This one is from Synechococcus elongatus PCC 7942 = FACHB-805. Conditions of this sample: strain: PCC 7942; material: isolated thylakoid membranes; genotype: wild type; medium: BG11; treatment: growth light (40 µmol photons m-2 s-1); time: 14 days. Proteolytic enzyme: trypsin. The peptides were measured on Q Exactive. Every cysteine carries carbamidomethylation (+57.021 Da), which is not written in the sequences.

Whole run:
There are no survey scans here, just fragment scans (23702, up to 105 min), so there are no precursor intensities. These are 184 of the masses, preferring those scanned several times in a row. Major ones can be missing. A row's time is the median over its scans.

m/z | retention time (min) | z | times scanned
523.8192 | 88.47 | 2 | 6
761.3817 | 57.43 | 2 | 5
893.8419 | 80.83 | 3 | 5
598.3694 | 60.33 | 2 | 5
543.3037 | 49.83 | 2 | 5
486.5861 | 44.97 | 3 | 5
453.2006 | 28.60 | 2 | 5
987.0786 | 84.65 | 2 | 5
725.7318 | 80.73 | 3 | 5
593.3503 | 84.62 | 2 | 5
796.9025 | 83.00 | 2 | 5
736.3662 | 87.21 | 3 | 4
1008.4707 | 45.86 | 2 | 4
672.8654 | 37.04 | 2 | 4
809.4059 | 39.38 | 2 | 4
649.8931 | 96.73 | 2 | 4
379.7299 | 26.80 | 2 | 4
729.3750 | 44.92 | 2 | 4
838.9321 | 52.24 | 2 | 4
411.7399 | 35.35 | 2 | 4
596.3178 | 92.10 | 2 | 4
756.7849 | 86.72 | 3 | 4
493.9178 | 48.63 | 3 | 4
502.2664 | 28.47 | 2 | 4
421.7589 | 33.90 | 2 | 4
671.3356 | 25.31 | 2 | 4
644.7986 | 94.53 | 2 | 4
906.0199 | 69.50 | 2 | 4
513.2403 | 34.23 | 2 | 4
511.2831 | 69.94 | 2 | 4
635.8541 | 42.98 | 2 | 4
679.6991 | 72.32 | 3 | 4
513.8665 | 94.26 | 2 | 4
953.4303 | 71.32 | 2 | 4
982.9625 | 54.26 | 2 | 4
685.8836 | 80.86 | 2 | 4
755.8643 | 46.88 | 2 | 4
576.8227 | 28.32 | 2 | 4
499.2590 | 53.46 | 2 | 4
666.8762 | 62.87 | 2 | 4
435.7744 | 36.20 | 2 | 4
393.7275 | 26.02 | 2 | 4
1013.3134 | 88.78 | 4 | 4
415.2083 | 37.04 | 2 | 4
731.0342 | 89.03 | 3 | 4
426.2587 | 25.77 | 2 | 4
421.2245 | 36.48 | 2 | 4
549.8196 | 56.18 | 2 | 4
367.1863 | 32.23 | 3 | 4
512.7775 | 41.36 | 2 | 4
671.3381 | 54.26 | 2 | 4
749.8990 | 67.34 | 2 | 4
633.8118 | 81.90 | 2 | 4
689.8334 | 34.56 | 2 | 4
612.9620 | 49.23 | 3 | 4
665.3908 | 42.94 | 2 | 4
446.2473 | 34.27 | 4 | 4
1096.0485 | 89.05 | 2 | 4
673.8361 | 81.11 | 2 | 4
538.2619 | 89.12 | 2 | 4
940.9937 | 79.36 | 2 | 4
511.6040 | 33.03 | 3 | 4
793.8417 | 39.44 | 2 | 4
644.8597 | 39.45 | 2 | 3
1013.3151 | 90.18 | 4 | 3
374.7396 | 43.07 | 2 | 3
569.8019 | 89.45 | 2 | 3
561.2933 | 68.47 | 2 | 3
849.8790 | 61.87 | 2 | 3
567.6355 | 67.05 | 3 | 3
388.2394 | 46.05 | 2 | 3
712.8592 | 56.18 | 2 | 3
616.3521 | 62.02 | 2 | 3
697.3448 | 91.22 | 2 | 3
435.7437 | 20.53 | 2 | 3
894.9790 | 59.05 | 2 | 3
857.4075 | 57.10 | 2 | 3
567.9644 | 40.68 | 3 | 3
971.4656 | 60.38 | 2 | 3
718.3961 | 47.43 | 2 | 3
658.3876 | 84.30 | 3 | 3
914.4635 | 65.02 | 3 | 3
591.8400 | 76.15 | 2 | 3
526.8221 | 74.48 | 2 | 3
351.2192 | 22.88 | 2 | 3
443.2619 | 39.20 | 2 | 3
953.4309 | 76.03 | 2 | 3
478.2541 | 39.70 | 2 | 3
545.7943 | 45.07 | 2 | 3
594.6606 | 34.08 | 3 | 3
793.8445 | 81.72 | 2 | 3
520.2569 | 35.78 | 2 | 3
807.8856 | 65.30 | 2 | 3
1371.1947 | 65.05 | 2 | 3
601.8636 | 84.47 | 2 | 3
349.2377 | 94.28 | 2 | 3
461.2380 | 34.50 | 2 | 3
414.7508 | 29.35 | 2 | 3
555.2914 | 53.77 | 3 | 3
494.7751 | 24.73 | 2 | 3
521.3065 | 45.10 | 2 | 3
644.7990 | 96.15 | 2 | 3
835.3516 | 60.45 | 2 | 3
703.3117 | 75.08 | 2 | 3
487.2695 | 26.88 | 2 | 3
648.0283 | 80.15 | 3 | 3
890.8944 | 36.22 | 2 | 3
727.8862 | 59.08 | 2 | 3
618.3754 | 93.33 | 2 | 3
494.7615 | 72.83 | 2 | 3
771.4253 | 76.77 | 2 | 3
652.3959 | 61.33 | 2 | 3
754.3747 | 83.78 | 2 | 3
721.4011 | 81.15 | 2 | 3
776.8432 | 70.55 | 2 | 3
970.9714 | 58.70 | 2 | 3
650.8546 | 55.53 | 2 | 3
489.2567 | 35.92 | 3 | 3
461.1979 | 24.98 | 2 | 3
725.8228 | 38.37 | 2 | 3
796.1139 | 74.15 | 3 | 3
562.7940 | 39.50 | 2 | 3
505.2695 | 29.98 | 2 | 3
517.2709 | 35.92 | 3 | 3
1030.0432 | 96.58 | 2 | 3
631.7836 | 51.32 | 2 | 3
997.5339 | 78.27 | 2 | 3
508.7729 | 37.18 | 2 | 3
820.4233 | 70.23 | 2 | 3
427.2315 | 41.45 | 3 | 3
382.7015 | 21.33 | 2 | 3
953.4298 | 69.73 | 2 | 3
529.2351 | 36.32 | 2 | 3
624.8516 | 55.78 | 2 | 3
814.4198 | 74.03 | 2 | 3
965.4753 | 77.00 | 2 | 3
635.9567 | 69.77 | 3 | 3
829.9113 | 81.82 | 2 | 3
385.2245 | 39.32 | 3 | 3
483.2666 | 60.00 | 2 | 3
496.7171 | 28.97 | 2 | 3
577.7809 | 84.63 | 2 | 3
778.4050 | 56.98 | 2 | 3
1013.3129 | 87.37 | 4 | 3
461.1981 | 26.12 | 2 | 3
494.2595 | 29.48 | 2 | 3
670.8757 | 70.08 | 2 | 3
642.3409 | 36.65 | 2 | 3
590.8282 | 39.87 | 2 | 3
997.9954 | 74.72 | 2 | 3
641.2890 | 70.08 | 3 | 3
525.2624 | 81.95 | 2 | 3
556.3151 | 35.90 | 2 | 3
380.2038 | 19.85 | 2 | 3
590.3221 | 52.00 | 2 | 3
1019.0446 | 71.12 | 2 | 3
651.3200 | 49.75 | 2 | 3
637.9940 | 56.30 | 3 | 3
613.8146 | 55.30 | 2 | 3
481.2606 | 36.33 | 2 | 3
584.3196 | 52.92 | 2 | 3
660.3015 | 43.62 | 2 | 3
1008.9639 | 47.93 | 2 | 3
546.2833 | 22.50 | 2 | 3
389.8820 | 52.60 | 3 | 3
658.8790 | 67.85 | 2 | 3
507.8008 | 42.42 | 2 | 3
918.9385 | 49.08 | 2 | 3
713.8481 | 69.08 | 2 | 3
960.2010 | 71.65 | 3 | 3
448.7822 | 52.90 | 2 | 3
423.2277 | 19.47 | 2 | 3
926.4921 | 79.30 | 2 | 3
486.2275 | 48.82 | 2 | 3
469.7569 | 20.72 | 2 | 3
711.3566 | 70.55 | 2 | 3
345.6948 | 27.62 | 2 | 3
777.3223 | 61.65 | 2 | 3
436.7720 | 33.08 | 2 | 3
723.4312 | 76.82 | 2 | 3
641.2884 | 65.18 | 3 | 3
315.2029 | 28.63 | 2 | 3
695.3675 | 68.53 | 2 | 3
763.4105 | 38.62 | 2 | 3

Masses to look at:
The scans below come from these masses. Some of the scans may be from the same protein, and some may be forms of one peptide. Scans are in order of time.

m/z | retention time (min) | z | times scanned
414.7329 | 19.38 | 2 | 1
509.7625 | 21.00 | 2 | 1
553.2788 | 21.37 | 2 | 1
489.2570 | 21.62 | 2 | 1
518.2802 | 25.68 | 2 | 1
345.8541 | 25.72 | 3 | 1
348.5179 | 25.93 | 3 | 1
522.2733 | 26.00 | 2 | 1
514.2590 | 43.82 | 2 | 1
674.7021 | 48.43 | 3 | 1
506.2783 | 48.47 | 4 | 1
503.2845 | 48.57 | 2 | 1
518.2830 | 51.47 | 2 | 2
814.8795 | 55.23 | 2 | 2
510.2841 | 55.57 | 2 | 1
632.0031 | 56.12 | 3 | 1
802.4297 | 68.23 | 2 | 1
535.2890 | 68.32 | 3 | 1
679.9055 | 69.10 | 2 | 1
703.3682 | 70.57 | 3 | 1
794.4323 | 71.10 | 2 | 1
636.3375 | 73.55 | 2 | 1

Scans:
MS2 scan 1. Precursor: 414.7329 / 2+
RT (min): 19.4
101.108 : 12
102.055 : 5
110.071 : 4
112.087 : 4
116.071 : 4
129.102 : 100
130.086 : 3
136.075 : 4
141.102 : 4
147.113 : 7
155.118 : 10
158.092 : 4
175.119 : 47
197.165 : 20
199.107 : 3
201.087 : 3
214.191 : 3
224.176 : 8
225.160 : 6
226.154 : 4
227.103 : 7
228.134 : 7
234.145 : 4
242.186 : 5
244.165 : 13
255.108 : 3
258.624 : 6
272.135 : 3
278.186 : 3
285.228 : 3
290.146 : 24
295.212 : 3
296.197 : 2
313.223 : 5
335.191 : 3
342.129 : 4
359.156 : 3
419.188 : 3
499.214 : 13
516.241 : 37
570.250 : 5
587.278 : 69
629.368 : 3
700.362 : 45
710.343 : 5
Fragment matches: [(175.119, "y1 +R"), (290.146, "y2 +D"), (419.188, "y3 +E"), (516.241, "y4 +P"), (258.624, "y4^2"), (587.278, "y5 +A"), (700.362, "y6 +L"), (242.186, "b2 +KL"), (313.223, "b3 +A"), (158.092, "y1-NH3"), (272.135, "y2-H2O"), (499.214, "y4-NH3"), (570.250, "y5-NH3"), (224.176, "b2-H2O"), (225.160, "b2-NH3"), (295.212, "b3-H2O"), (296.197, "b3-NH3"), (101.108, "a1"), (214.191, "a2"), (285.228, "a3"), (199.107, "int PE-CO"), (227.103, "int PE"), (342.129, "int PED"), (102.055, "imm(E)"), (112.087, "imm(R-NH3)")]
Best hit: KLAPEDR - almost certain, 99%

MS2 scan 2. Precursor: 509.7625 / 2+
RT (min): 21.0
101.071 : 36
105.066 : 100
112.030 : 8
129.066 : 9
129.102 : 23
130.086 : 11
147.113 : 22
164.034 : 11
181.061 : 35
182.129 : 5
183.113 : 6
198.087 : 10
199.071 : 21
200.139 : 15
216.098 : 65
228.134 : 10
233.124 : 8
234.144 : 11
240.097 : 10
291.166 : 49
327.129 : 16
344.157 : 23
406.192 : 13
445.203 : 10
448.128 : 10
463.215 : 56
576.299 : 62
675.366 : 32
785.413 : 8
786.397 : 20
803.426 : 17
Fragment matches: [(147.113, "y1 +K"), (234.144, "y2 +S"), (291.166, "y3 +G"), (406.192, "y4 +D"), (463.215, "y5 +G"), (576.299, "y6 +L"), (675.366, "y7 +V"), (803.426, "y8 +Q"), (216.098, "b2 +SQ"), (344.157, "b3 +Q"), (129.102, "y1-H2O"), (130.086, "y1-NH3"), (445.203, "y5-H2O"), (785.413, "y8-H2O"), (786.397, "y8-NH3"), (198.087, "b2-H2O"), (199.071, "b2-NH3"), (327.129, "b3-NH3"), (200.139, "int QV-CO"), (228.134, "int QV"), (101.071, "imm(Q)")]
Best hit: SQQVLGDGSK - almost certain, 99%

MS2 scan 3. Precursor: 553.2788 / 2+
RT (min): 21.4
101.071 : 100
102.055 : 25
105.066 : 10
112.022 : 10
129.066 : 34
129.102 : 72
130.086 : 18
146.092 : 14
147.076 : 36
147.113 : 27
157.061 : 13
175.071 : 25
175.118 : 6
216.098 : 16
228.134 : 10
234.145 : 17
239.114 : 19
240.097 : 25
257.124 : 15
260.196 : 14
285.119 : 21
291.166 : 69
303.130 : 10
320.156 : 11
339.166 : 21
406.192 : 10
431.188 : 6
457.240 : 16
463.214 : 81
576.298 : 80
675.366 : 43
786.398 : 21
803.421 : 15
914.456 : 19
Against scan 2, the neutral mass is about 87.03 Da heavier. Shared peaks include scan 2's y1, y2, y3, y4, y5, y6, y7 and y8. Shifted by that mass: scan 2's b2 to 303.130 (b3 here), b3 to 431.188 (b4 here).
Fragment matches: [(147.113, "y1 +K"), (234.145, "y2 +S"), (291.166, "y3 +G"), (406.192, "y4 +D"), (463.214, "y5 +G"), (576.298, "y6 +L"), (675.366, "y7 +V"), (803.421, "y8 +Q"), (175.071, "b2 +SS"), (303.130, "b3 +Q"), (431.188, "b4 +Q"), (129.102, "y1-H2O"), (130.086, "y1-NH3"), (786.398, "y8-NH3"), (914.456, "y9-NH3"), (457.240, "y9-H2O^2"), (157.061, "b2-H2O"), (285.119, "b3-H2O"), (147.076, "a2"), (216.098, "int SQ"), (228.134, "int QV"), (257.124, "int QQ"), (101.071, "imm(Q)")]
Best hit: SSQQVLGDGSK - almost certain, 99%

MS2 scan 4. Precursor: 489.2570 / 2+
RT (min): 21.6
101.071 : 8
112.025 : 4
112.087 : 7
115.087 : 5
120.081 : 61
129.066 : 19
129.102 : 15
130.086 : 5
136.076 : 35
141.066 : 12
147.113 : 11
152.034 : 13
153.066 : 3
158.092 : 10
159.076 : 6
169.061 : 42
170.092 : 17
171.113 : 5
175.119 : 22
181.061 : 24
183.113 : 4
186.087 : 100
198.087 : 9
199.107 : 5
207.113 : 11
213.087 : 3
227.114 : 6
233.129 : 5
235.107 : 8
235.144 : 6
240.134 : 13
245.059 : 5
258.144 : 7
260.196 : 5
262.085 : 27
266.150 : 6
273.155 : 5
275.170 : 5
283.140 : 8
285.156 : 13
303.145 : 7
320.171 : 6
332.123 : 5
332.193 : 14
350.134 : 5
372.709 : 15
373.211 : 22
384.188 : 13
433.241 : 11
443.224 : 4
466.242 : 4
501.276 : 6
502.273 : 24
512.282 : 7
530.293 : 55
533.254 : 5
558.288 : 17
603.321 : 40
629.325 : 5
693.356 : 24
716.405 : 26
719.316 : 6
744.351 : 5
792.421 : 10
Fragment matches: [(147.113, "y1 +K"), (275.170, "y2 +Q"), (332.193, "y3 +G"), (433.241, "y4 +T"), (530.293, "y5 +P"), (693.356, "y6 +Y"), (792.421, "y7 +V"), (186.087, "b2 +GQ"), (285.156, "b3 +V"), (129.102, "y1-H2O"), (130.086, "y1-NH3"), (258.144, "y2-NH3"), (512.282, "y5-H2O"), (169.061, "b2-NH3"), (158.092, "a2"), (384.188, "int PTGQ"), (101.071, "imm(Q)"), (136.076, "imm(Y)")]
Best hit: GQVYPTGQK - almost certain, 99%

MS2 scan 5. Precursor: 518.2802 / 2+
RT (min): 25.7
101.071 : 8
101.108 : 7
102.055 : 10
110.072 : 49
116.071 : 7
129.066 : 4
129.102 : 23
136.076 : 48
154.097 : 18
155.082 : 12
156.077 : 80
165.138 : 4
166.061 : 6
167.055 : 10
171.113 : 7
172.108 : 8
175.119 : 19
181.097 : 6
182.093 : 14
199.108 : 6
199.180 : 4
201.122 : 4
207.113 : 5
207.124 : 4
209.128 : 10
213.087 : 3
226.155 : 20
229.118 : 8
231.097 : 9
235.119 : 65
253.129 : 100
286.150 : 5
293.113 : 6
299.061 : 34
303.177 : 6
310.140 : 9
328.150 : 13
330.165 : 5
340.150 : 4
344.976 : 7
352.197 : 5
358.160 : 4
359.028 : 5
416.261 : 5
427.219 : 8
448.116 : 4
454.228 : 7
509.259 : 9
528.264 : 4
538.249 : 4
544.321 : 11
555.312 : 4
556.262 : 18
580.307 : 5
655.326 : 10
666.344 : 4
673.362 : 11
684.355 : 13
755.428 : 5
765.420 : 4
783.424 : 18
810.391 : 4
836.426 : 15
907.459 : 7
Fragment matches: [(156.077, "y1 +H"), (253.129, "y2 +P"), (352.197, "y3 +V"), (580.307, "y5 +VE"), (810.391, "y7 +TE"), (454.228, "y8^2 +P"), (226.155, "b2 +KP"), (555.312, "b5 +TEV"), (684.355, "b6 +E"), (783.424, "b7 +V"), (235.119, "y2-H2O"), (209.128, "b2-NH3"), (666.344, "b6-H2O"), (765.420, "b7-H2O"), (101.108, "a1"), (755.428, "a7"), (310.140, "int PTE-H2O"), (328.150, "int PTE"), (330.165, "int TEV"), (340.150, "int EVE-H2O"), (358.160, "int EVE"), (427.219, "int PTEV"), (556.262, "int PTEVE"), (655.326, "int PTEVEV"), (102.055, "imm(E)"), (110.072, "imm(H)")]
Best hit: KPTEVEVPH - highly likely, 90%

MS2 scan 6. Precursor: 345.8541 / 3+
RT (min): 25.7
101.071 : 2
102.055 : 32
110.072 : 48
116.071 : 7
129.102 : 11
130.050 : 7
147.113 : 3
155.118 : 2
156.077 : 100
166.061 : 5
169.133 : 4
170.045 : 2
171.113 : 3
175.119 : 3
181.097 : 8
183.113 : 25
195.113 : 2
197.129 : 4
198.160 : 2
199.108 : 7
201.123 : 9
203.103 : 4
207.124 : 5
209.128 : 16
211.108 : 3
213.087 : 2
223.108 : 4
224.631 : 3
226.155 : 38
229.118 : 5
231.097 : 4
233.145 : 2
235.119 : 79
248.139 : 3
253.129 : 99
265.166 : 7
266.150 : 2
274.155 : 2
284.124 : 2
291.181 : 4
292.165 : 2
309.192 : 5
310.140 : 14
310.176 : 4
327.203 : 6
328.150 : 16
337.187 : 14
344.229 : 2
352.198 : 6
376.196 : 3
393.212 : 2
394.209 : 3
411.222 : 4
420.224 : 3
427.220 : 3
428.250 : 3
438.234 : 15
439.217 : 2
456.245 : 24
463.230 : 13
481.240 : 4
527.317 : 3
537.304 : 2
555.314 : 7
The same neutral mass as scan 5, at another charge and at about the same time. Recurring here: scan 5's b2, b5, y1, y2 and y3.
Fragment matches: [(156.077, "y1 +H"), (253.129, "y2 +P"), (352.198, "y3 +V"), (481.240, "y4 +E"), (226.155, "b2 +KP"), (327.203, "b3 +T"), (456.245, "b4 +E"), (555.314, "b5 +V"), (235.119, "y2-H2O"), (463.230, "y4-H2O"), (209.128, "b2-NH3"), (309.192, "b3-H2O"), (310.176, "b3-NH3"), (438.234, "b4-H2O"), (439.217, "b4-NH3"), (537.304, "b5-H2O"), (198.160, "a2"), (428.250, "a4"), (527.317, "a5"), (169.133, "int VP-CO"), (171.113, "int PT-CO"), (181.097, "int PT-H2O"), (197.129, "int VP"), (199.108, "int PT"), (201.123, "int EV-CO"), (203.103, "int TE-CO"), (211.108, "int EV-H2O"), (213.087, "int TE-H2O"), (229.118, "int EV"), (231.097, "int TE"), (310.140, "int PTE-H2O"), (328.150, "int PTE"), (427.220, "int PTEV"), (102.055, "imm(E)"), (110.072, "imm(H)")]
Best hit: KPTEVEVPH - almost certain, 99%

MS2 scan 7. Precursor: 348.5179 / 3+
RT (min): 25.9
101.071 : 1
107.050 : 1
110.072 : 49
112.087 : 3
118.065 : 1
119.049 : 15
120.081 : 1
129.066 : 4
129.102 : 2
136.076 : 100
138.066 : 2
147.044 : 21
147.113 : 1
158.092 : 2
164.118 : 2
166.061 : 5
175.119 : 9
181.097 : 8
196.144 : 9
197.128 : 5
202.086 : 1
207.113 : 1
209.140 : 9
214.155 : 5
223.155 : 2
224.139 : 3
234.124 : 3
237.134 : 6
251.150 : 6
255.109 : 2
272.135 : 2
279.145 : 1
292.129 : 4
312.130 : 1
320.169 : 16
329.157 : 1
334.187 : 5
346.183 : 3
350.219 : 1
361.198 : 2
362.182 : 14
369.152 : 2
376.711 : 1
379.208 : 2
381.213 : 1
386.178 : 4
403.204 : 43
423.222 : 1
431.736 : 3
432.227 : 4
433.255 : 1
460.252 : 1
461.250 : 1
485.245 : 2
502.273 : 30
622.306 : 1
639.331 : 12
Fragment matches: [(175.119, "y1 +R"), (346.183, "y3 +GN"), (403.204, "y4 +G"), (502.273, "y5 +V"), (639.331, "y6 +H"), (320.169, "y6^2"), (376.711, "y7^2 +I"), (292.129, "b2 +YQ"), (158.092, "y1-NH3"), (272.135, "y2-NH3"), (329.157, "y3-NH3"), (386.178, "y4-NH3"), (485.245, "y5-NH3"), (622.306, "y6-NH3"), (432.227, "y8-NH3^2"), (209.140, "int HV-CO"), (223.155, "int IH-CO"), (237.134, "int HV"), (251.150, "int IH"), (350.219, "int IHV"), (379.208, "int QIH"), (101.071, "imm(Q)"), (110.072, "imm(H)"), (112.087, "imm(R-NH3)"), (136.076, "imm(Y)")]
Best hit: YQIHVGGNR - almost certain, 99%

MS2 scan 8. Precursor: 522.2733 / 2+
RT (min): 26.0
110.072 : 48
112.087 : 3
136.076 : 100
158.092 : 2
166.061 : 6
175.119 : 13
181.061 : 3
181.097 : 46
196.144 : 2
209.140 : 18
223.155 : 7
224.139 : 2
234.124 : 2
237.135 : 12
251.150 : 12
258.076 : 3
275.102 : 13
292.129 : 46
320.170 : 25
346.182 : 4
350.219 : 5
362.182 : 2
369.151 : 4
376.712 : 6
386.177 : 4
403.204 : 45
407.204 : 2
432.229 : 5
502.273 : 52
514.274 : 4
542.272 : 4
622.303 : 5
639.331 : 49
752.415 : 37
Same neutral mass as scan 7, in a different charge state and at about the same time. Recurring here: that scan's b2, y1, y3, y4, y5, y6, y6^2 and y7^2.
Fragment matches: [(175.119, "y1 +R"), (346.182, "y3 +GN"), (403.204, "y4 +G"), (502.273, "y5 +V"), (639.331, "y6 +H"), (320.170, "y6^2"), (752.415, "y7 +I"), (376.712, "y7^2"), (292.129, "b2 +YQ"), (542.272, "b4 +IH"), (158.092, "y1-NH3"), (386.177, "y4-NH3"), (622.303, "y6-NH3"), (432.229, "y8-NH3^2"), (275.102, "b2-NH3"), (514.274, "a4"), (209.140, "int HV-CO"), (223.155, "int IH-CO"), (237.135, "int HV"), (251.150, "int IH"), (350.219, "int IHV"), (110.072, "imm(H)"), (112.087, "imm(R-NH3)"), (136.076, "imm(Y)")]
Best hit: YQIHVGGNR - almost certain, 99%

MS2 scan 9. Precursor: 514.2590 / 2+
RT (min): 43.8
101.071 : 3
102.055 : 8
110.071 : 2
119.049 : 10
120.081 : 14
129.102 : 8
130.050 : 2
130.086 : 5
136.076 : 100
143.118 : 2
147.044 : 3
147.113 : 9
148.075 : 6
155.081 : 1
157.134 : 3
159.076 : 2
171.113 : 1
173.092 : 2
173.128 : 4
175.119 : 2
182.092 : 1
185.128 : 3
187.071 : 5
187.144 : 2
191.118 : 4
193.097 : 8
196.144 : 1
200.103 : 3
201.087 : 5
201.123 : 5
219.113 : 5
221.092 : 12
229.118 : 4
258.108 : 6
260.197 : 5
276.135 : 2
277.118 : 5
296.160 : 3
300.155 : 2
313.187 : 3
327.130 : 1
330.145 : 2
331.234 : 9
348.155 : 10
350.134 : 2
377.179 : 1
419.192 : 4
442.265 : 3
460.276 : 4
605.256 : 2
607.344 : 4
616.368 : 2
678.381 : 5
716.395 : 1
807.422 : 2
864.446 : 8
Fragment matches: [(147.113, "y1 +K"), (260.197, "y2 +L"), (331.234, "y3 +A"), (460.276, "y4 +E"), (607.344, "y5 +F"), (678.381, "y6 +A"), (807.422, "y7 +E"), (864.446, "y8 +G"), (221.092, "b2 +YG"), (350.134, "b3 +E"), (129.102, "y1-H2O"), (130.086, "y1-NH3"), (442.265, "y4-H2O"), (193.097, "a2"), (157.134, "int AL-CO"), (159.076, "int GE-CO"), (173.092, "int EA-CO"), (185.128, "int AL"), (187.071, "int GE"), (191.118, "int AF-CO"), (201.087, "int EA"), (219.113, "int AF"), (258.108, "int GEA"), (277.118, "int FE"), (330.145, "int EAF-H2O"), (348.155, "int EAF"), (419.192, "int AFEA"), (102.055, "imm(E)"), (120.081, "imm(F)"), (136.076, "imm(Y)")]
Best hit: YGEAFEALK - almost certain, 99%

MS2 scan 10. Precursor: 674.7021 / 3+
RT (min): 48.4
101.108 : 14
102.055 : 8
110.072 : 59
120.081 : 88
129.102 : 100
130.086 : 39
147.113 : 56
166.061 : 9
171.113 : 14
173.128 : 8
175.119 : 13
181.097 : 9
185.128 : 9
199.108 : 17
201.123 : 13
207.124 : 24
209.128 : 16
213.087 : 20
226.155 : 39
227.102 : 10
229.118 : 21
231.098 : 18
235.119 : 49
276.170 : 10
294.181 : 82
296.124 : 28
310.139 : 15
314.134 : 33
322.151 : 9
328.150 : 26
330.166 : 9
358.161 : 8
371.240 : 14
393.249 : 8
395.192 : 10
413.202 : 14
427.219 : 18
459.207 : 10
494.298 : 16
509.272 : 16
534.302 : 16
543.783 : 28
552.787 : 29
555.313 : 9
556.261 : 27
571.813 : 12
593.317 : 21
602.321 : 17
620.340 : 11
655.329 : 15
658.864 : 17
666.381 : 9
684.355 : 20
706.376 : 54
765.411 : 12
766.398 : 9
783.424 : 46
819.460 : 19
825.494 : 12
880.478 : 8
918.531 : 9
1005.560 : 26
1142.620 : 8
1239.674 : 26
Compared with scan 5, the neutral mass is about 986.54 Da heavier. Recurring here: scan 5's b2, b5, b6 and b7. Moved by the same mass: scan 5's y1 to 1142.620 (y10 here), y2 to 1239.674 (y11 here).
Fragment matches: [(147.113, "y1 +K"), (294.181, "y2 +F"), (393.249, "y3 +V"), (494.298, "y4 +T"), (706.376, "y6 +PD"), (819.460, "y7 +L"), (918.531, "y8 +V"), (1005.560, "y9 +S"), (1142.620, "y10 +H"), (571.813, "y10^2"), (1239.674, "y11 +P"), (620.340, "y11^2"), (226.155, "b2 +KP"), (555.313, "b5 +TEV"), (684.355, "b6 +E"), (783.424, "b7 +V"), (880.478, "b8 +P"), (509.272, "b9^2 +H"), (552.787, "b10^2 +S"), (602.321, "b11^2 +V"), (658.864, "b12^2 +L"), (129.102, "y1-H2O"), (130.086, "y1-NH3"), (276.170, "y2-H2O"), (209.128, "b2-NH3"), (765.411, "b7-H2O"), (766.398, "b7-NH3"), (543.783, "b10-H2O^2"), (593.317, "b11-H2O^2"), (101.108, "a1"), (171.113, "int PT-CO"), (173.128, "int TV-CO"), (181.097, "int PT-H2O"), (199.108, "int PT"), (201.123, "int TV"), (207.124, "int PH-CO"), (213.087, "int PD"), (229.118, "int EV"), (231.098, "int TE"), (235.119, "int PH"), (296.124, "int PDT-H2O"), (310.139, "int PTE-H2O"), (314.134, "int PDT"), (322.151, "int PHS"), (328.150, "int PTE"), (330.166, "int TEV"), (358.161, "int EVE"), (413.202, "int PDTV"), (427.219, "int PTEV"), (459.207, "int TEVE"), (534.302, "int PHSVL"), (556.261, "int PTEVE"), (655.329, "int PTEVEV"), (102.055, "imm(E)"), (110.072, "imm(H)"), (120.081, "imm(F)")]
Best hit: KPTEVEVPHSVLPDTVFK - almost certain, 99%

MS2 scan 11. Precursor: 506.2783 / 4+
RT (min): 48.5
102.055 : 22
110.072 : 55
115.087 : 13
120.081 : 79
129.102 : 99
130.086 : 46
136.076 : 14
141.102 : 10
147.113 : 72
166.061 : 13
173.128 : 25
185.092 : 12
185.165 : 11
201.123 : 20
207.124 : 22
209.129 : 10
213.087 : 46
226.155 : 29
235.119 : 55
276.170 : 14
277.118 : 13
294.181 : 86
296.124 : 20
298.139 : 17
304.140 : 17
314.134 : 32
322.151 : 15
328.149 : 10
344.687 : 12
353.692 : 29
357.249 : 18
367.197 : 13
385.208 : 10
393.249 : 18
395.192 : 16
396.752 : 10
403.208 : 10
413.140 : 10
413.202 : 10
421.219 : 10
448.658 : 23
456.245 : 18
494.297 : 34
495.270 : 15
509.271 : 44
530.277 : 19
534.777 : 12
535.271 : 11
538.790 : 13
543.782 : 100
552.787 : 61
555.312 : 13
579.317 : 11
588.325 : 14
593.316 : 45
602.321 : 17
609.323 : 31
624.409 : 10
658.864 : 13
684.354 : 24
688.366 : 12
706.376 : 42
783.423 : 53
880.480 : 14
Same neutral mass as scan 10, at another charge and at about the same time. The peaks in common include scan 10's b10^2, b11^2, b12^2, y1, y2, y3, y4 and y6.
Fragment matches: [(147.113, "y1 +K"), (294.181, "y2 +F"), (393.249, "y3 +V"), (494.297, "y4 +T"), (609.323, "y5 +D"), (706.376, "y6 +P"), (353.692, "y6^2"), (226.155, "b2 +KP"), (456.245, "b4 +TE"), (555.312, "b5 +V"), (684.354, "b6 +E"), (783.423, "b7 +V"), (880.480, "b8 +P"), (509.271, "b9^2 +H"), (552.787, "b10^2 +S"), (602.321, "b11^2 +V"), (658.864, "b12^2 +L"), (129.102, "y1-H2O"), (130.086, "y1-NH3"), (276.170, "y2-H2O"), (688.366, "y6-H2O"), (344.687, "y6-H2O^2"), (209.129, "b2-NH3"), (543.782, "b10-H2O^2"), (593.316, "b11-H2O^2"), (173.128, "int TV-CO"), (185.092, "int PD-CO"), (201.123, "int TV"), (207.124, "int PH-CO"), (213.087, "int PD"), (235.119, "int PH"), (296.124, "int PDT-H2O"), (304.140, "int PHS-H2O"), (314.134, "int PDT"), (322.151, "int PHS"), (328.149, "int PTE"), (413.202, "int PDTV"), (421.219, "int VPHS"), (102.055, "imm(E)"), (110.072, "imm(H)"), (120.081, "imm(F)")]
Best hit: KPTEVEVPHSVLPDTVFK - almost certain, 99%

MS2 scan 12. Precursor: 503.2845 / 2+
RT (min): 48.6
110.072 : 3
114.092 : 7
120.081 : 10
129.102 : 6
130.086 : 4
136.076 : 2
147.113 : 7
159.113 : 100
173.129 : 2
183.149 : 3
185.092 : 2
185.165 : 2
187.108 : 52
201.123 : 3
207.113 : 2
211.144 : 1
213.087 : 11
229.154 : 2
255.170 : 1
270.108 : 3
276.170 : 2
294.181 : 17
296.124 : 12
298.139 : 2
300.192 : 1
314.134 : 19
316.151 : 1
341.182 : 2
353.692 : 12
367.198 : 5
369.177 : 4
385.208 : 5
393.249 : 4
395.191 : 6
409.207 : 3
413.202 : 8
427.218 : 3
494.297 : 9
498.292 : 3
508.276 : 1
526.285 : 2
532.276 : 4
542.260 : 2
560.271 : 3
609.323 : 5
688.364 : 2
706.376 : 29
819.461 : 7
Compared with scan 11, this peptide measures about 1016.53 Da lighter. Shared peaks include that scan's y1, y2, y3, y4, y5, y6 and y6^2.
Fragment matches: [(147.113, "y1 +K"), (294.181, "y2 +F"), (393.249, "y3 +V"), (494.297, "y4 +T"), (609.323, "y5 +D"), (706.376, "y6 +P"), (353.692, "y6^2"), (819.461, "y7 +L"), (187.108, "b2 +SV"), (300.192, "b3 +L"), (129.102, "y1-H2O"), (130.086, "y1-NH3"), (276.170, "y2-H2O"), (688.364, "y6-H2O"), (159.113, "a2"), (173.129, "int TV-CO"), (183.149, "int LP-CO"), (185.092, "int PD-CO"), (201.123, "int TV"), (211.144, "int LP"), (213.087, "int PD"), (296.124, "int PDT-H2O"), (298.139, "int DTV-H2O"), (314.134, "int PDT"), (316.151, "int DTV"), (413.202, "int PDTV"), (427.218, "int LPDT"), (560.271, "int PDTVF"), (120.081, "imm(F)")]
Best hit: SVLPDTVFK - almost certain, 99%

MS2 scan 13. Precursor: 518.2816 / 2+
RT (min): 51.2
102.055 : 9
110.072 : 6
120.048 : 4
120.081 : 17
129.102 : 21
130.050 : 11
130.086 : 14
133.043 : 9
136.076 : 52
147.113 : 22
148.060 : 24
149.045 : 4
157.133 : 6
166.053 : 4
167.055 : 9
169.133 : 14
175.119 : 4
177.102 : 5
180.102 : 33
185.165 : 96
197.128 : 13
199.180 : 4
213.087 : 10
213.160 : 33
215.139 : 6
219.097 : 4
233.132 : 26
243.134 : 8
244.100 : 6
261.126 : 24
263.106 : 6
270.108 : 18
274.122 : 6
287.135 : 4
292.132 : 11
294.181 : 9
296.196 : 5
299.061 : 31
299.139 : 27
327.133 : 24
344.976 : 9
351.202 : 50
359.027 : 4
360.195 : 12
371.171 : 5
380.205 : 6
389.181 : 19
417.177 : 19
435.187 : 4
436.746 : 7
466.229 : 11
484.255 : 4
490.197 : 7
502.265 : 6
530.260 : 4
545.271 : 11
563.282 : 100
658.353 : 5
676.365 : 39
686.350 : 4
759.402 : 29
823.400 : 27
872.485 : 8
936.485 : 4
Fragment matches: [(147.113, "y1 +K"), (294.181, "y2 +F"), (351.202, "y3 +G"), (466.229, "y4 +D"), (563.282, "y5 +P"), (676.365, "y6 +L"), (823.400, "y7 +M[+15.9949]"), (936.485, "y8 +L"), (213.160, "b2 +VL"), (360.195, "b3 +M[+15.9949]"), (129.102, "y1-H2O"), (130.086, "y1-NH3"), (545.271, "y5-H2O"), (658.353, "y6-H2O"), (759.402, "y7-CH4SO"), (872.485, "y8-CH4SO"), (296.196, "b3-CH4SO"), (185.165, "a2"), (213.087, "int PD"), (233.132, "int LM[+15.9949]-CO"), (261.126, "int LM[+15.9949]"), (270.108, "int PDG"), (417.177, "int PDGF"), (120.081, "imm(F)")]
Best hit: VLM[+15.9949]LPDGFK - almost certain, 99%

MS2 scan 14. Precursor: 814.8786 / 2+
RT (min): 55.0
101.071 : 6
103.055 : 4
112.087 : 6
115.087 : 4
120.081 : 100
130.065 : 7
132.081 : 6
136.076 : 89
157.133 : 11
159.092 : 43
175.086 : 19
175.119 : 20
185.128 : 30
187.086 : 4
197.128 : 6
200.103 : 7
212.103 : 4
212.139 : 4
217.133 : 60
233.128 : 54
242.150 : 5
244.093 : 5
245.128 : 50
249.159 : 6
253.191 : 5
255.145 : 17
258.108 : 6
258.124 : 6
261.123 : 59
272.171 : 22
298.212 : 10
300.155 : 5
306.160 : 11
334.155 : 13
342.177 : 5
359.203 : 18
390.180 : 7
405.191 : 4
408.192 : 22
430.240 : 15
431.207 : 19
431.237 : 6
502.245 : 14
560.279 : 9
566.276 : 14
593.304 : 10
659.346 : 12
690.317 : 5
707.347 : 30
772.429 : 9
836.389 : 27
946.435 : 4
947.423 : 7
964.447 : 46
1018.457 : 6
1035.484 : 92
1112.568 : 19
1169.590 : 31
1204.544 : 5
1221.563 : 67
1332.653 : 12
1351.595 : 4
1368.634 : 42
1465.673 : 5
Fragment matches: [(175.119, "y1 +R"), (272.171, "y2 +P"), (359.203, "y3 +S"), (430.240, "y4 +A"), (593.304, "y5 +Y"), (707.347, "y6 +N"), (836.389, "y7 +E"), (964.447, "y8 +Q"), (1035.484, "y9 +A"), (1221.563, "y10 +W"), (1368.634, "y11 +F"), (1465.673, "y12 +P"), (261.123, "b2 +YP"), (408.192, "b3 +F"), (255.145, "y2-NH3"), (342.177, "y3-NH3"), (690.317, "y6-NH3"), (946.435, "y8-H2O"), (947.423, "y8-NH3"), (1204.544, "y10-NH3"), (1351.595, "y11-NH3"), (390.180, "b3-H2O"), (233.128, "a2"), (200.103, "int AQ"), (217.133, "int PF-CO"), (244.093, "int EN"), (245.128, "int PF"), (258.108, "int QE"), (258.124, "int WA"), (306.160, "int FW-CO"), (334.155, "int FW"), (405.191, "int FWA"), (431.207, "int PFW"), (502.245, "int PFWA"), (101.071, "imm(Q)"), (112.087, "imm(R-NH3)"), (120.081, "imm(F)"), (136.076, "imm(Y)"), (159.092, "imm(W)")]
Best hit: YPFWAQENYASPR - almost certain, 99%

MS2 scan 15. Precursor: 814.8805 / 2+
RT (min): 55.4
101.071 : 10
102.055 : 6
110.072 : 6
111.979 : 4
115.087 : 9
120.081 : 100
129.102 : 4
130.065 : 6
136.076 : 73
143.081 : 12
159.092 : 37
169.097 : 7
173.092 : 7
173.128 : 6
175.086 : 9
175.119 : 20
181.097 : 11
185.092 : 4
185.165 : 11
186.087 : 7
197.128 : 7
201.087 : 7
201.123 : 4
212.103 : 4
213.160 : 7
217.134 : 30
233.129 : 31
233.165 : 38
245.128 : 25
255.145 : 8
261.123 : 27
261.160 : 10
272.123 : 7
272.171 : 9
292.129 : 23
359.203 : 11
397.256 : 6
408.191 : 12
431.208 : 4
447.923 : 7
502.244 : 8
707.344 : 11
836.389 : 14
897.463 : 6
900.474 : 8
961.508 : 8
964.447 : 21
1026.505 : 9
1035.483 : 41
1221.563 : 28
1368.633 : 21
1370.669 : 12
Same precursor as scan 14 and at about the same time. Recurring here: that scan's y2, y3, y6, y7, y8, y9, y10 and y11.
Fragment matches: [(175.119, "y1 +R"), (272.171, "y2 +P"), (359.203, "y3 +S"), (707.344, "y6 +NYA"), (836.389, "y7 +E"), (964.447, "y8 +Q"), (1035.483, "y9 +A"), (1221.563, "y10 +W"), (1368.633, "y11 +F"), (261.123, "b2 +YP"), (408.191, "b3 +F"), (255.145, "y2-NH3"), (233.129, "a2"), (185.092, "int SP"), (217.134, "int PF-CO"), (245.128, "int PF"), (431.208, "int PFW"), (502.244, "int PFWA"), (101.071, "imm(Q)"), (102.055, "imm(E)"), (120.081, "imm(F)"), (136.076, "imm(Y)"), (159.092, "imm(W)")]
Best hit: YPFWAQENYASPR - almost certain, 99%

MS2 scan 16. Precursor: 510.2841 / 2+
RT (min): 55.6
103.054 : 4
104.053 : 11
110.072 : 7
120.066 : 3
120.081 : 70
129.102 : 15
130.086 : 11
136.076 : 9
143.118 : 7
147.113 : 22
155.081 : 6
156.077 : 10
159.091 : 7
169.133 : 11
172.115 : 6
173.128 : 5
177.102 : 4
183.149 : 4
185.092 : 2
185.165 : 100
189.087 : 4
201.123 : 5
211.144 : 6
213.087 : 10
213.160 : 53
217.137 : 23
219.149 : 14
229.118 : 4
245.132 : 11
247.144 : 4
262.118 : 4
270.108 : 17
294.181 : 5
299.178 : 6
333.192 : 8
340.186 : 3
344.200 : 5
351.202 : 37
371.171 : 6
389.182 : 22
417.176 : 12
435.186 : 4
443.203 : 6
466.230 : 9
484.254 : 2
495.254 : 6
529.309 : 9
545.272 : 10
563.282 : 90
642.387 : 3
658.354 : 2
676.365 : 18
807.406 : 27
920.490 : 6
Compared with scan 13, this peptide measures about 16.00 Da lighter. The peaks in common include that scan's b2, y1, y2, y3, y4, y5 and y6. Shifted by that mass: that scan's b3 to 344.200, y7 to 807.406, y8 to 920.490.
Fragment matches: [(147.113, "y1 +K"), (294.181, "y2 +F"), (351.202, "y3 +G"), (466.230, "y4 +D"), (563.282, "y5 +P"), (676.365, "y6 +L"), (807.406, "y7 +M"), (920.490, "y8 +L"), (213.160, "b2 +VL"), (344.200, "b3 +M"), (129.102, "y1-H2O"), (130.086, "y1-NH3"), (333.192, "y3-H2O"), (545.272, "y5-H2O"), (658.354, "y6-H2O"), (185.165, "a2"), (183.149, "int LP-CO"), (185.092, "int PD-CO"), (211.144, "int LP"), (213.087, "int PD"), (217.137, "int LM-CO"), (245.132, "int LM"), (270.108, "int PDG"), (417.176, "int PDGF"), (104.053, "imm(M)"), (120.081, "imm(F)")]
Best hit: VLMLPDGFK - almost certain, 99%

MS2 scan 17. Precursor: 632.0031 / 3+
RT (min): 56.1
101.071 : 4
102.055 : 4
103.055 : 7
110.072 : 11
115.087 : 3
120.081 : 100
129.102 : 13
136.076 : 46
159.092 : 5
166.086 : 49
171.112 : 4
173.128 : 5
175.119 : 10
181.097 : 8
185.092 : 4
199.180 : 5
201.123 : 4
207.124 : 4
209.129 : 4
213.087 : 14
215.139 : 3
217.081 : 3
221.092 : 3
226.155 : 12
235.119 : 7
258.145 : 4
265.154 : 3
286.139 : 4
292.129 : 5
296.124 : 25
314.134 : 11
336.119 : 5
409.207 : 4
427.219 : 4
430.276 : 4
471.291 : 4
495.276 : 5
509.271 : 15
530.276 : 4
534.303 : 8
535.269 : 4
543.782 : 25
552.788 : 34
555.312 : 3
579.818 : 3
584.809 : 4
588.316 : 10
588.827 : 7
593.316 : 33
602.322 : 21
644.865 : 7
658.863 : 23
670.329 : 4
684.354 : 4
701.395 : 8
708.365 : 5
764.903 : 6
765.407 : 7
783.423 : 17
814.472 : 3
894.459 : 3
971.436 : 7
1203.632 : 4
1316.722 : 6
Against scan 11, this peptide measures about 128.10 Da lighter. Recurring here: scan 11's b2, b5, b6, b7, b9^2, b10^2, b11^2 and b12^2. Moved by the same mass: scan 11's y2 to 166.086 (y1 here), y3 to 265.154 (y2 here).
Fragment matches: [(166.086, "y1 +F"), (265.154, "y2 +V"), (226.155, "b2 +KP"), (555.312, "b5 +TEV"), (684.354, "b6 +E"), (783.423, "b7 +V"), (509.271, "b9^2 +PH"), (552.788, "b10^2 +S"), (1203.632, "b11 +V"), (602.322, "b11^2"), (1316.722, "b12 +L"), (658.863, "b12^2"), (764.903, "b14^2 +PD"), (209.129, "b2-NH3"), (765.407, "b7-H2O"), (543.782, "b10-H2O^2"), (593.316, "b11-H2O^2"), (173.128, "int TV-CO"), (185.092, "int PD-CO"), (201.123, "int TV"), (207.124, "int PH-CO"), (213.087, "int PD"), (217.081, "int DT"), (235.119, "int PH"), (296.124, "int PDT-H2O"), (314.134, "int PDT"), (427.219, "int PTEV"), (534.303, "int PHSVL"), (102.055, "imm(E)"), (110.072, "imm(H)"), (120.081, "imm(F)")]
Best hit: KPTEVEVPHSVLPDTVF - almost certain, 99%

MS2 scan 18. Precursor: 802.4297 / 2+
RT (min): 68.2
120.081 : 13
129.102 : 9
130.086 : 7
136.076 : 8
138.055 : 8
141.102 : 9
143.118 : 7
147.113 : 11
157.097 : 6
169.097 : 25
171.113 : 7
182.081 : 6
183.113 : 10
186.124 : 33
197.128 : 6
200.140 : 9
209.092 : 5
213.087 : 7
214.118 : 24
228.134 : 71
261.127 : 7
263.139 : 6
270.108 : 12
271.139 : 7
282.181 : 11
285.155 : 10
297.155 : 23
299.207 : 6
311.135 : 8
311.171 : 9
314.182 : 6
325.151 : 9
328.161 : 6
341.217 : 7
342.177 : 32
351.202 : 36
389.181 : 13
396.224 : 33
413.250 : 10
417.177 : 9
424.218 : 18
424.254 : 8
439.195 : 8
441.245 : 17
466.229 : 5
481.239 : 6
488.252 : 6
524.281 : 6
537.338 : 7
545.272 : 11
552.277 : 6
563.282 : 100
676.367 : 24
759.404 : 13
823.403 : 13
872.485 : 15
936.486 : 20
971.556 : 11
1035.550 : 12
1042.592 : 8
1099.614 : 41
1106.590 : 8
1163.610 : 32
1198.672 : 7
Against scan 13, this peptide measures about 568.30 Da heavier. The peaks in common include scan 13's y1, y3, y4, y5, y6, y7 and y8.
Fragment matches: [(147.113, "y1 +K"), (351.202, "y3 +GF"), (466.229, "y4 +D"), (563.282, "y5 +P"), (676.367, "y6 +L"), (823.403, "y7 +M[+15.9949]"), (936.486, "y8 +L"), (1035.550, "y9 +V"), (1106.590, "y10 +A"), (1163.610, "y11 +G"), (228.134, "b3 +GGL"), (342.177, "b4 +N"), (441.245, "b5 +V"), (129.102, "y1-H2O"), (130.086, "y1-NH3"), (545.272, "y5-H2O"), (759.404, "y7-CH4SO"), (872.485, "y8-CH4SO"), (971.556, "y9-CH4SO"), (1042.592, "y10-CH4SO"), (1099.614, "y11-CH4SO"), (325.151, "b4-NH3"), (424.218, "b5-NH3"), (481.239, "b6-NH3"), (552.277, "b7-NH3"), (200.140, "a3"), (314.182, "a4"), (413.250, "a5"), (143.118, "int GL-CO"), (157.097, "int VG"), (171.113, "int GL"), (186.124, "int NV-CO"), (213.087, "int PD"), (214.118, "int NV"), (261.127, "int LM[+15.9949]"), (270.108, "int PDG"), (271.139, "int NVG"), (285.155, "int GLN"), (341.217, "int GAVL"), (417.177, "int PDGF"), (120.081, "imm(F)")]
Best hit: GGLNVGAVLM[+15.9949]LPDGFK - almost certain, 99%

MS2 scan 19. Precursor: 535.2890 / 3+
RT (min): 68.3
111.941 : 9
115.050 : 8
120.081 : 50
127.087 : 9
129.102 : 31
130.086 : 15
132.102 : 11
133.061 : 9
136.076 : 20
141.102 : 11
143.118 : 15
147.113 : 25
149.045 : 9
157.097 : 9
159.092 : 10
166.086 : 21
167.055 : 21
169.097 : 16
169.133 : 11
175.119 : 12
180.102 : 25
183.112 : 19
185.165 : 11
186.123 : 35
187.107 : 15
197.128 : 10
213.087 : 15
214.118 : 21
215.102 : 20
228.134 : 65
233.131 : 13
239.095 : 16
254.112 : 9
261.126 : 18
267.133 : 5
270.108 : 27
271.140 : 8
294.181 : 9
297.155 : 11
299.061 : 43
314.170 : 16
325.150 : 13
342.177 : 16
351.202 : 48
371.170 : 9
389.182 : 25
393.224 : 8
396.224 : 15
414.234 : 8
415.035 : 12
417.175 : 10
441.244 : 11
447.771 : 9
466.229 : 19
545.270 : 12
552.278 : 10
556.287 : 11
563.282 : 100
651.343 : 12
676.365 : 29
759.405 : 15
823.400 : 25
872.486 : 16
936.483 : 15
Same neutral mass as scan 18, at another charge and at about the same time. Shared peaks include scan 18's b5, y1, y3, y4, y5, y6, y7 and y8.
Fragment matches: [(147.113, "y1 +K"), (294.181, "y2 +F"), (351.202, "y3 +G"), (466.229, "y4 +D"), (563.282, "y5 +P"), (676.365, "y6 +L"), (823.400, "y7 +M[+15.9949]"), (936.483, "y8 +L"), (115.050, "b2 +GG"), (228.134, "b3 +L"), (342.177, "b4 +N"), (441.244, "b5 +V"), (129.102, "y1-H2O"), (130.086, "y1-NH3"), (545.270, "y5-H2O"), (759.405, "y7-CH4SO"), (872.486, "y8-CH4SO"), (325.150, "b4-NH3"), (552.278, "b7-NH3"), (651.343, "b8-NH3"), (157.097, "int VG"), (186.123, "int NV-CO"), (213.087, "int PD"), (214.118, "int NV"), (233.131, "int LM[+15.9949]-CO"), (261.126, "int LM[+15.9949]"), (270.108, "int PDG"), (271.140, "int NVG"), (417.175, "int PDGF"), (120.081, "imm(F)")]
Best hit: GGLNVGAVLM[+15.9949]LPDGFK - almost certain, 99%

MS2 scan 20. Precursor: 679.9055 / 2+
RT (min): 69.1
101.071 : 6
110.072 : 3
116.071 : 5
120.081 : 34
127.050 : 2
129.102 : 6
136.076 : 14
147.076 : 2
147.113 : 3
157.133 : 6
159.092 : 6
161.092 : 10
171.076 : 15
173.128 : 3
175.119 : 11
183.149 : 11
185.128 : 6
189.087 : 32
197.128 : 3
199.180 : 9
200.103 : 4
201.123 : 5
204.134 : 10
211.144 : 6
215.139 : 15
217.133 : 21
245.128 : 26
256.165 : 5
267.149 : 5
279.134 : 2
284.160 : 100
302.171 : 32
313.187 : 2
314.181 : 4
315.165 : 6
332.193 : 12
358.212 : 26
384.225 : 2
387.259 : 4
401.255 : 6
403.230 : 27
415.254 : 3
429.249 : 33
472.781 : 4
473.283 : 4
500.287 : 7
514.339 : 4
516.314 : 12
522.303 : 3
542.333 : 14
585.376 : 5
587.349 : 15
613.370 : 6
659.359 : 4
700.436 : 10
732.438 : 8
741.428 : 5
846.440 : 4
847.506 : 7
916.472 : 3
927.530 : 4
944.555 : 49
Fragment matches: [(147.113, "y1 +K"), (204.134, "y2 +G"), (332.193, "y3 +Q"), (403.230, "y4 +A"), (516.314, "y5 +I"), (587.349, "y6 +A"), (700.436, "y7 +L"), (847.506, "y8 +F"), (944.555, "y9 +P"), (472.781, "y9^2"), (189.087, "b2 +TS"), (302.171, "b3 +I"), (415.254, "b4 +I"), (129.102, "y1-H2O"), (314.181, "y3-H2O"), (315.165, "y3-NH3"), (927.530, "y9-NH3"), (171.076, "b2-H2O"), (284.160, "b3-H2O"), (161.092, "a2"), (387.259, "a4"), (157.133, "int LA-CO"), (173.128, "int SI-CO"), (183.149, "int IP-CO"), (185.128, "int LA"), (200.103, "int AQ"), (201.123, "int SI"), (211.144, "int IP"), (217.133, "int PF-CO"), (245.128, "int PF"), (256.165, "int AIA"), (313.187, "int IAQ"), (358.212, "int IPF"), (384.225, "int AIAQ"), (429.249, "int PFLA"), (542.333, "int PFLAI"), (613.370, "int PFLAIA"), (101.071, "imm(Q)"), (120.081, "imm(F)"), (473.283, "y9^2 iso1")]
Best hit: TSIIPFLAIAQGK - almost certain, 99%

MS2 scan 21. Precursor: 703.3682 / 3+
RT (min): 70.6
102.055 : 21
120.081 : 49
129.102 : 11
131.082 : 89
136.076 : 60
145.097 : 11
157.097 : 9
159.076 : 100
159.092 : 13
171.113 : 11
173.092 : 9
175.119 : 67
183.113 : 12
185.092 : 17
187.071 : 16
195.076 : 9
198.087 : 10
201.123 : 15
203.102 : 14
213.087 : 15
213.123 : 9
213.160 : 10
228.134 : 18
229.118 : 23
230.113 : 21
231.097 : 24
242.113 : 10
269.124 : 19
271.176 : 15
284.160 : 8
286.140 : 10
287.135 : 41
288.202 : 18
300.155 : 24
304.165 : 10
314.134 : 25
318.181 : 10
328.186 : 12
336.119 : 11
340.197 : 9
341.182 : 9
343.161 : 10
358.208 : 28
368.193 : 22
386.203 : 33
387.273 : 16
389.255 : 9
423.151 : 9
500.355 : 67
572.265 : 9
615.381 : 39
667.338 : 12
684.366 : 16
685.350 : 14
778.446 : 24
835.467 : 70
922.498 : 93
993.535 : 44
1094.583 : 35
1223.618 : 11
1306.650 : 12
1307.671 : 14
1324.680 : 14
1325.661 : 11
Fragment matches: [(175.119, "y1 +R"), (288.202, "y2 +I"), (387.273, "y3 +V"), (500.355, "y4 +I"), (615.381, "y5 +D"), (778.446, "y6 +Y"), (835.467, "y7 +G"), (922.498, "y8 +S"), (993.535, "y9 +A"), (1094.583, "y10 +T"), (1223.618, "y11 +E"), (1324.680, "y12 +T"), (159.076, "b2 +SA"), (230.113, "b3 +A"), (287.135, "b4 +G"), (386.203, "b5 +V"), (685.350, "b8 +IDA"), (271.176, "y2-NH3"), (269.124, "b4-H2O"), (368.193, "b5-H2O"), (667.338, "b8-H2O"), (131.082, "a2"), (358.208, "a5"), (129.102, "int GV-CO"), (145.097, "int TA-CO"), (157.097, "int GV"), (171.113, "int AV"), (173.092, "int TA"), (183.113, "int VT-H2O"), (187.071, "int DA"), (201.123, "int VT"), (203.102, "int TE-CO"), (213.087, "int TE-H2O"), (213.160, "int VI"), (228.134, "int AGV"), (229.118, "int ID"), (231.097, "int TE"), (286.140, "int DAV"), (300.155, "int IDA"), (328.186, "int VID"), (336.119, "int GYD"), (423.151, "int SGYD"), (102.055, "imm(E)"), (136.076, "imm(Y)")]
Best hit: SAAGVIDAVTETASGYDIVIR - almost certain, 99%

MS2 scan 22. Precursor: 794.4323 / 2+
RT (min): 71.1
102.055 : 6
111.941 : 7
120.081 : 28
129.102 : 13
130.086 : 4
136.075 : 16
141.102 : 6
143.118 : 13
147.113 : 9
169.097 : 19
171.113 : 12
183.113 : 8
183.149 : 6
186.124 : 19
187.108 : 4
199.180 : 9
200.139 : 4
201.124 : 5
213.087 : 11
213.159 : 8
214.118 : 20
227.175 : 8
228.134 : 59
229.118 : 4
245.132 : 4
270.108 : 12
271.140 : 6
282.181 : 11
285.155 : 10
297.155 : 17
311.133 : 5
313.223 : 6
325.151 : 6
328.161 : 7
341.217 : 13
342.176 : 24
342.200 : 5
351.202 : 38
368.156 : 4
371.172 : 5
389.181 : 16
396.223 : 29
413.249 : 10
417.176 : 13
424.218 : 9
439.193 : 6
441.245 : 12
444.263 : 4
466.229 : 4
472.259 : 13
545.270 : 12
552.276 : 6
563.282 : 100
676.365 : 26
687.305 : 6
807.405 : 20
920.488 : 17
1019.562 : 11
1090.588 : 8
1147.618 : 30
Compared with scan 18, the neutral mass is about 15.99 Da lighter. Recurring here: scan 18's b3, b4, b5, y1, y3, y4, y5 and y6. Shifted by that mass: that scan's y7 to 807.405, y8 to 920.488, y9 to 1019.562, y10 to 1090.588, y11 to 1147.618.
Fragment matches: [(147.113, "y1 +K"), (351.202, "y3 +GF"), (466.229, "y4 +D"), (563.282, "y5 +P"), (676.365, "y6 +L"), (807.405, "y7 +M"), (920.488, "y8 +L"), (1019.562, "y9 +V"), (1090.588, "y10 +A"), (1147.618, "y11 +G"), (228.134, "b3 +GGL"), (342.176, "b4 +N"), (441.245, "b5 +V"), (129.102, "y1-H2O"), (130.086, "y1-NH3"), (545.270, "y5-H2O"), (325.151, "b4-NH3"), (424.218, "b5-NH3"), (552.276, "b7-NH3"), (200.139, "a3"), (413.249, "a5"), (143.118, "int GL-CO"), (171.113, "int GL"), (186.124, "int NV-CO"), (213.087, "int PD"), (213.159, "int VL"), (214.118, "int NV"), (245.132, "int LM"), (270.108, "int PDG"), (271.140, "int NVG"), (285.155, "int GLN"), (341.217, "int GAVL"), (417.176, "int PDGF"), (120.081, "imm(F)")]
Best hit: GGLNVGAVLMLPDGFK - almost certain, 99%

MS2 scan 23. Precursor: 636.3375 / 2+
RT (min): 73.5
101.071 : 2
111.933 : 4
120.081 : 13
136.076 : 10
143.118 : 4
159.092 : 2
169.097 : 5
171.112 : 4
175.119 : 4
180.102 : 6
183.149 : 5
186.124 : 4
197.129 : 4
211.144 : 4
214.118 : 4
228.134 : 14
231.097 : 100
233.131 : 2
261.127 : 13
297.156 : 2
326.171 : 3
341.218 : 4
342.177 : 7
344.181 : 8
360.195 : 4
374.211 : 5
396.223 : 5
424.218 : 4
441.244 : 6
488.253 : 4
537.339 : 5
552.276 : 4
Compared with scan 18, the neutral mass is about 332.18 Da lighter. The peaks in common include that scan's b3, b4 and b5. Moved by the same mass: that scan's y5 to 231.097 (y2 here), y6 to 344.181 (y3 here).
Fragment matches: [(231.097, "y2 +PD"), (344.181, "y3 +L"), (228.134, "b3 +GGL"), (342.177, "b4 +N"), (441.244, "b5 +V"), (326.171, "y3-H2O"), (424.218, "b5-NH3"), (552.276, "b7-NH3"), (143.118, "int GL-CO"), (171.112, "int GL"), (183.149, "int LP-CO"), (186.124, "int NV-CO"), (211.144, "int LP"), (214.118, "int NV"), (233.131, "int LM[+15.9949]-CO"), (261.127, "int LM[+15.9949]"), (341.218, "int GAVL"), (360.195, "int VLM[+15.9949]"), (374.211, "int LM[+15.9949]L")]
Best hit: GGLNVGAVLM[+15.9949]LPD - highly likely, 85%

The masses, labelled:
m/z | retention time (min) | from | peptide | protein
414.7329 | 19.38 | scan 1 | KLAPEDR | petA
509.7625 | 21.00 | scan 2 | SQQVLGDGSK | petA
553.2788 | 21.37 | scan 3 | SSQQVLGDGSK | petA
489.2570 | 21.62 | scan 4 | GQVYPTGQK | petA
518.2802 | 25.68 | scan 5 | KPTEVEVPH | petA
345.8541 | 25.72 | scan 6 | KPTEVEVPH | petA
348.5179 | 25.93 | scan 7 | YQIHVGGNR | petA
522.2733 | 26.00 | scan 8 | YQIHVGGNR | petA
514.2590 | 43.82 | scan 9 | YGEAFEALK | Membrane protein-like (Q9ALA6)
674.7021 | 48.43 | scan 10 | KPTEVEVPHSVLPDTVFK | petA
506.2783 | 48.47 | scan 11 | KPTEVEVPHSVLPDTVFK | petA
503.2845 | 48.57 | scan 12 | SVLPDTVFK | petA
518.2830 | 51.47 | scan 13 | VLM[+15.9949]LPDGFK | petA
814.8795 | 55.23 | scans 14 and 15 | YPFWAQENYASPR | petA
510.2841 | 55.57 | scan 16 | VLMLPDGFK | petA
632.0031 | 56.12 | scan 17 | KPTEVEVPHSVLPDTVF | petA
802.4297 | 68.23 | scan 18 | GGLNVGAVLM[+15.9949]LPDGFK | petA
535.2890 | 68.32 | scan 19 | GGLNVGAVLM[+15.9949]LPDGFK | petA
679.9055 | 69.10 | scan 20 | TSIIPFLAIAQGK | Membrane protein-like (Q9ALA6)
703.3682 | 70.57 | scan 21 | SAAGVIDAVTETASGYDIVIR | petA
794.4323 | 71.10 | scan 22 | GGLNVGAVLMLPDGFK | petA
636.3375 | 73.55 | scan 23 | GGLNVGAVLM[+15.9949]LPD | petA

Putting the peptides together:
- Scans 1, 2, 3, 4, 5, 6, 7, 8, 10, 11, 12, 13, 14, 15, 16, 17, 18, 19, 21, 22 and 23: 14 peptides of Cytochrome f (petA, Q31NV8). These scans cover residues 42-54, 70-87, 97-129, 187-195, 198-206 and 215-235 of its 324 residues.
- Scans 9 and 20: 2 peptides of Membrane protein-like (Synpcc7942_1979, Q9ALA6). These scans cover residues 175-183 and 186-198 of its 240 residues.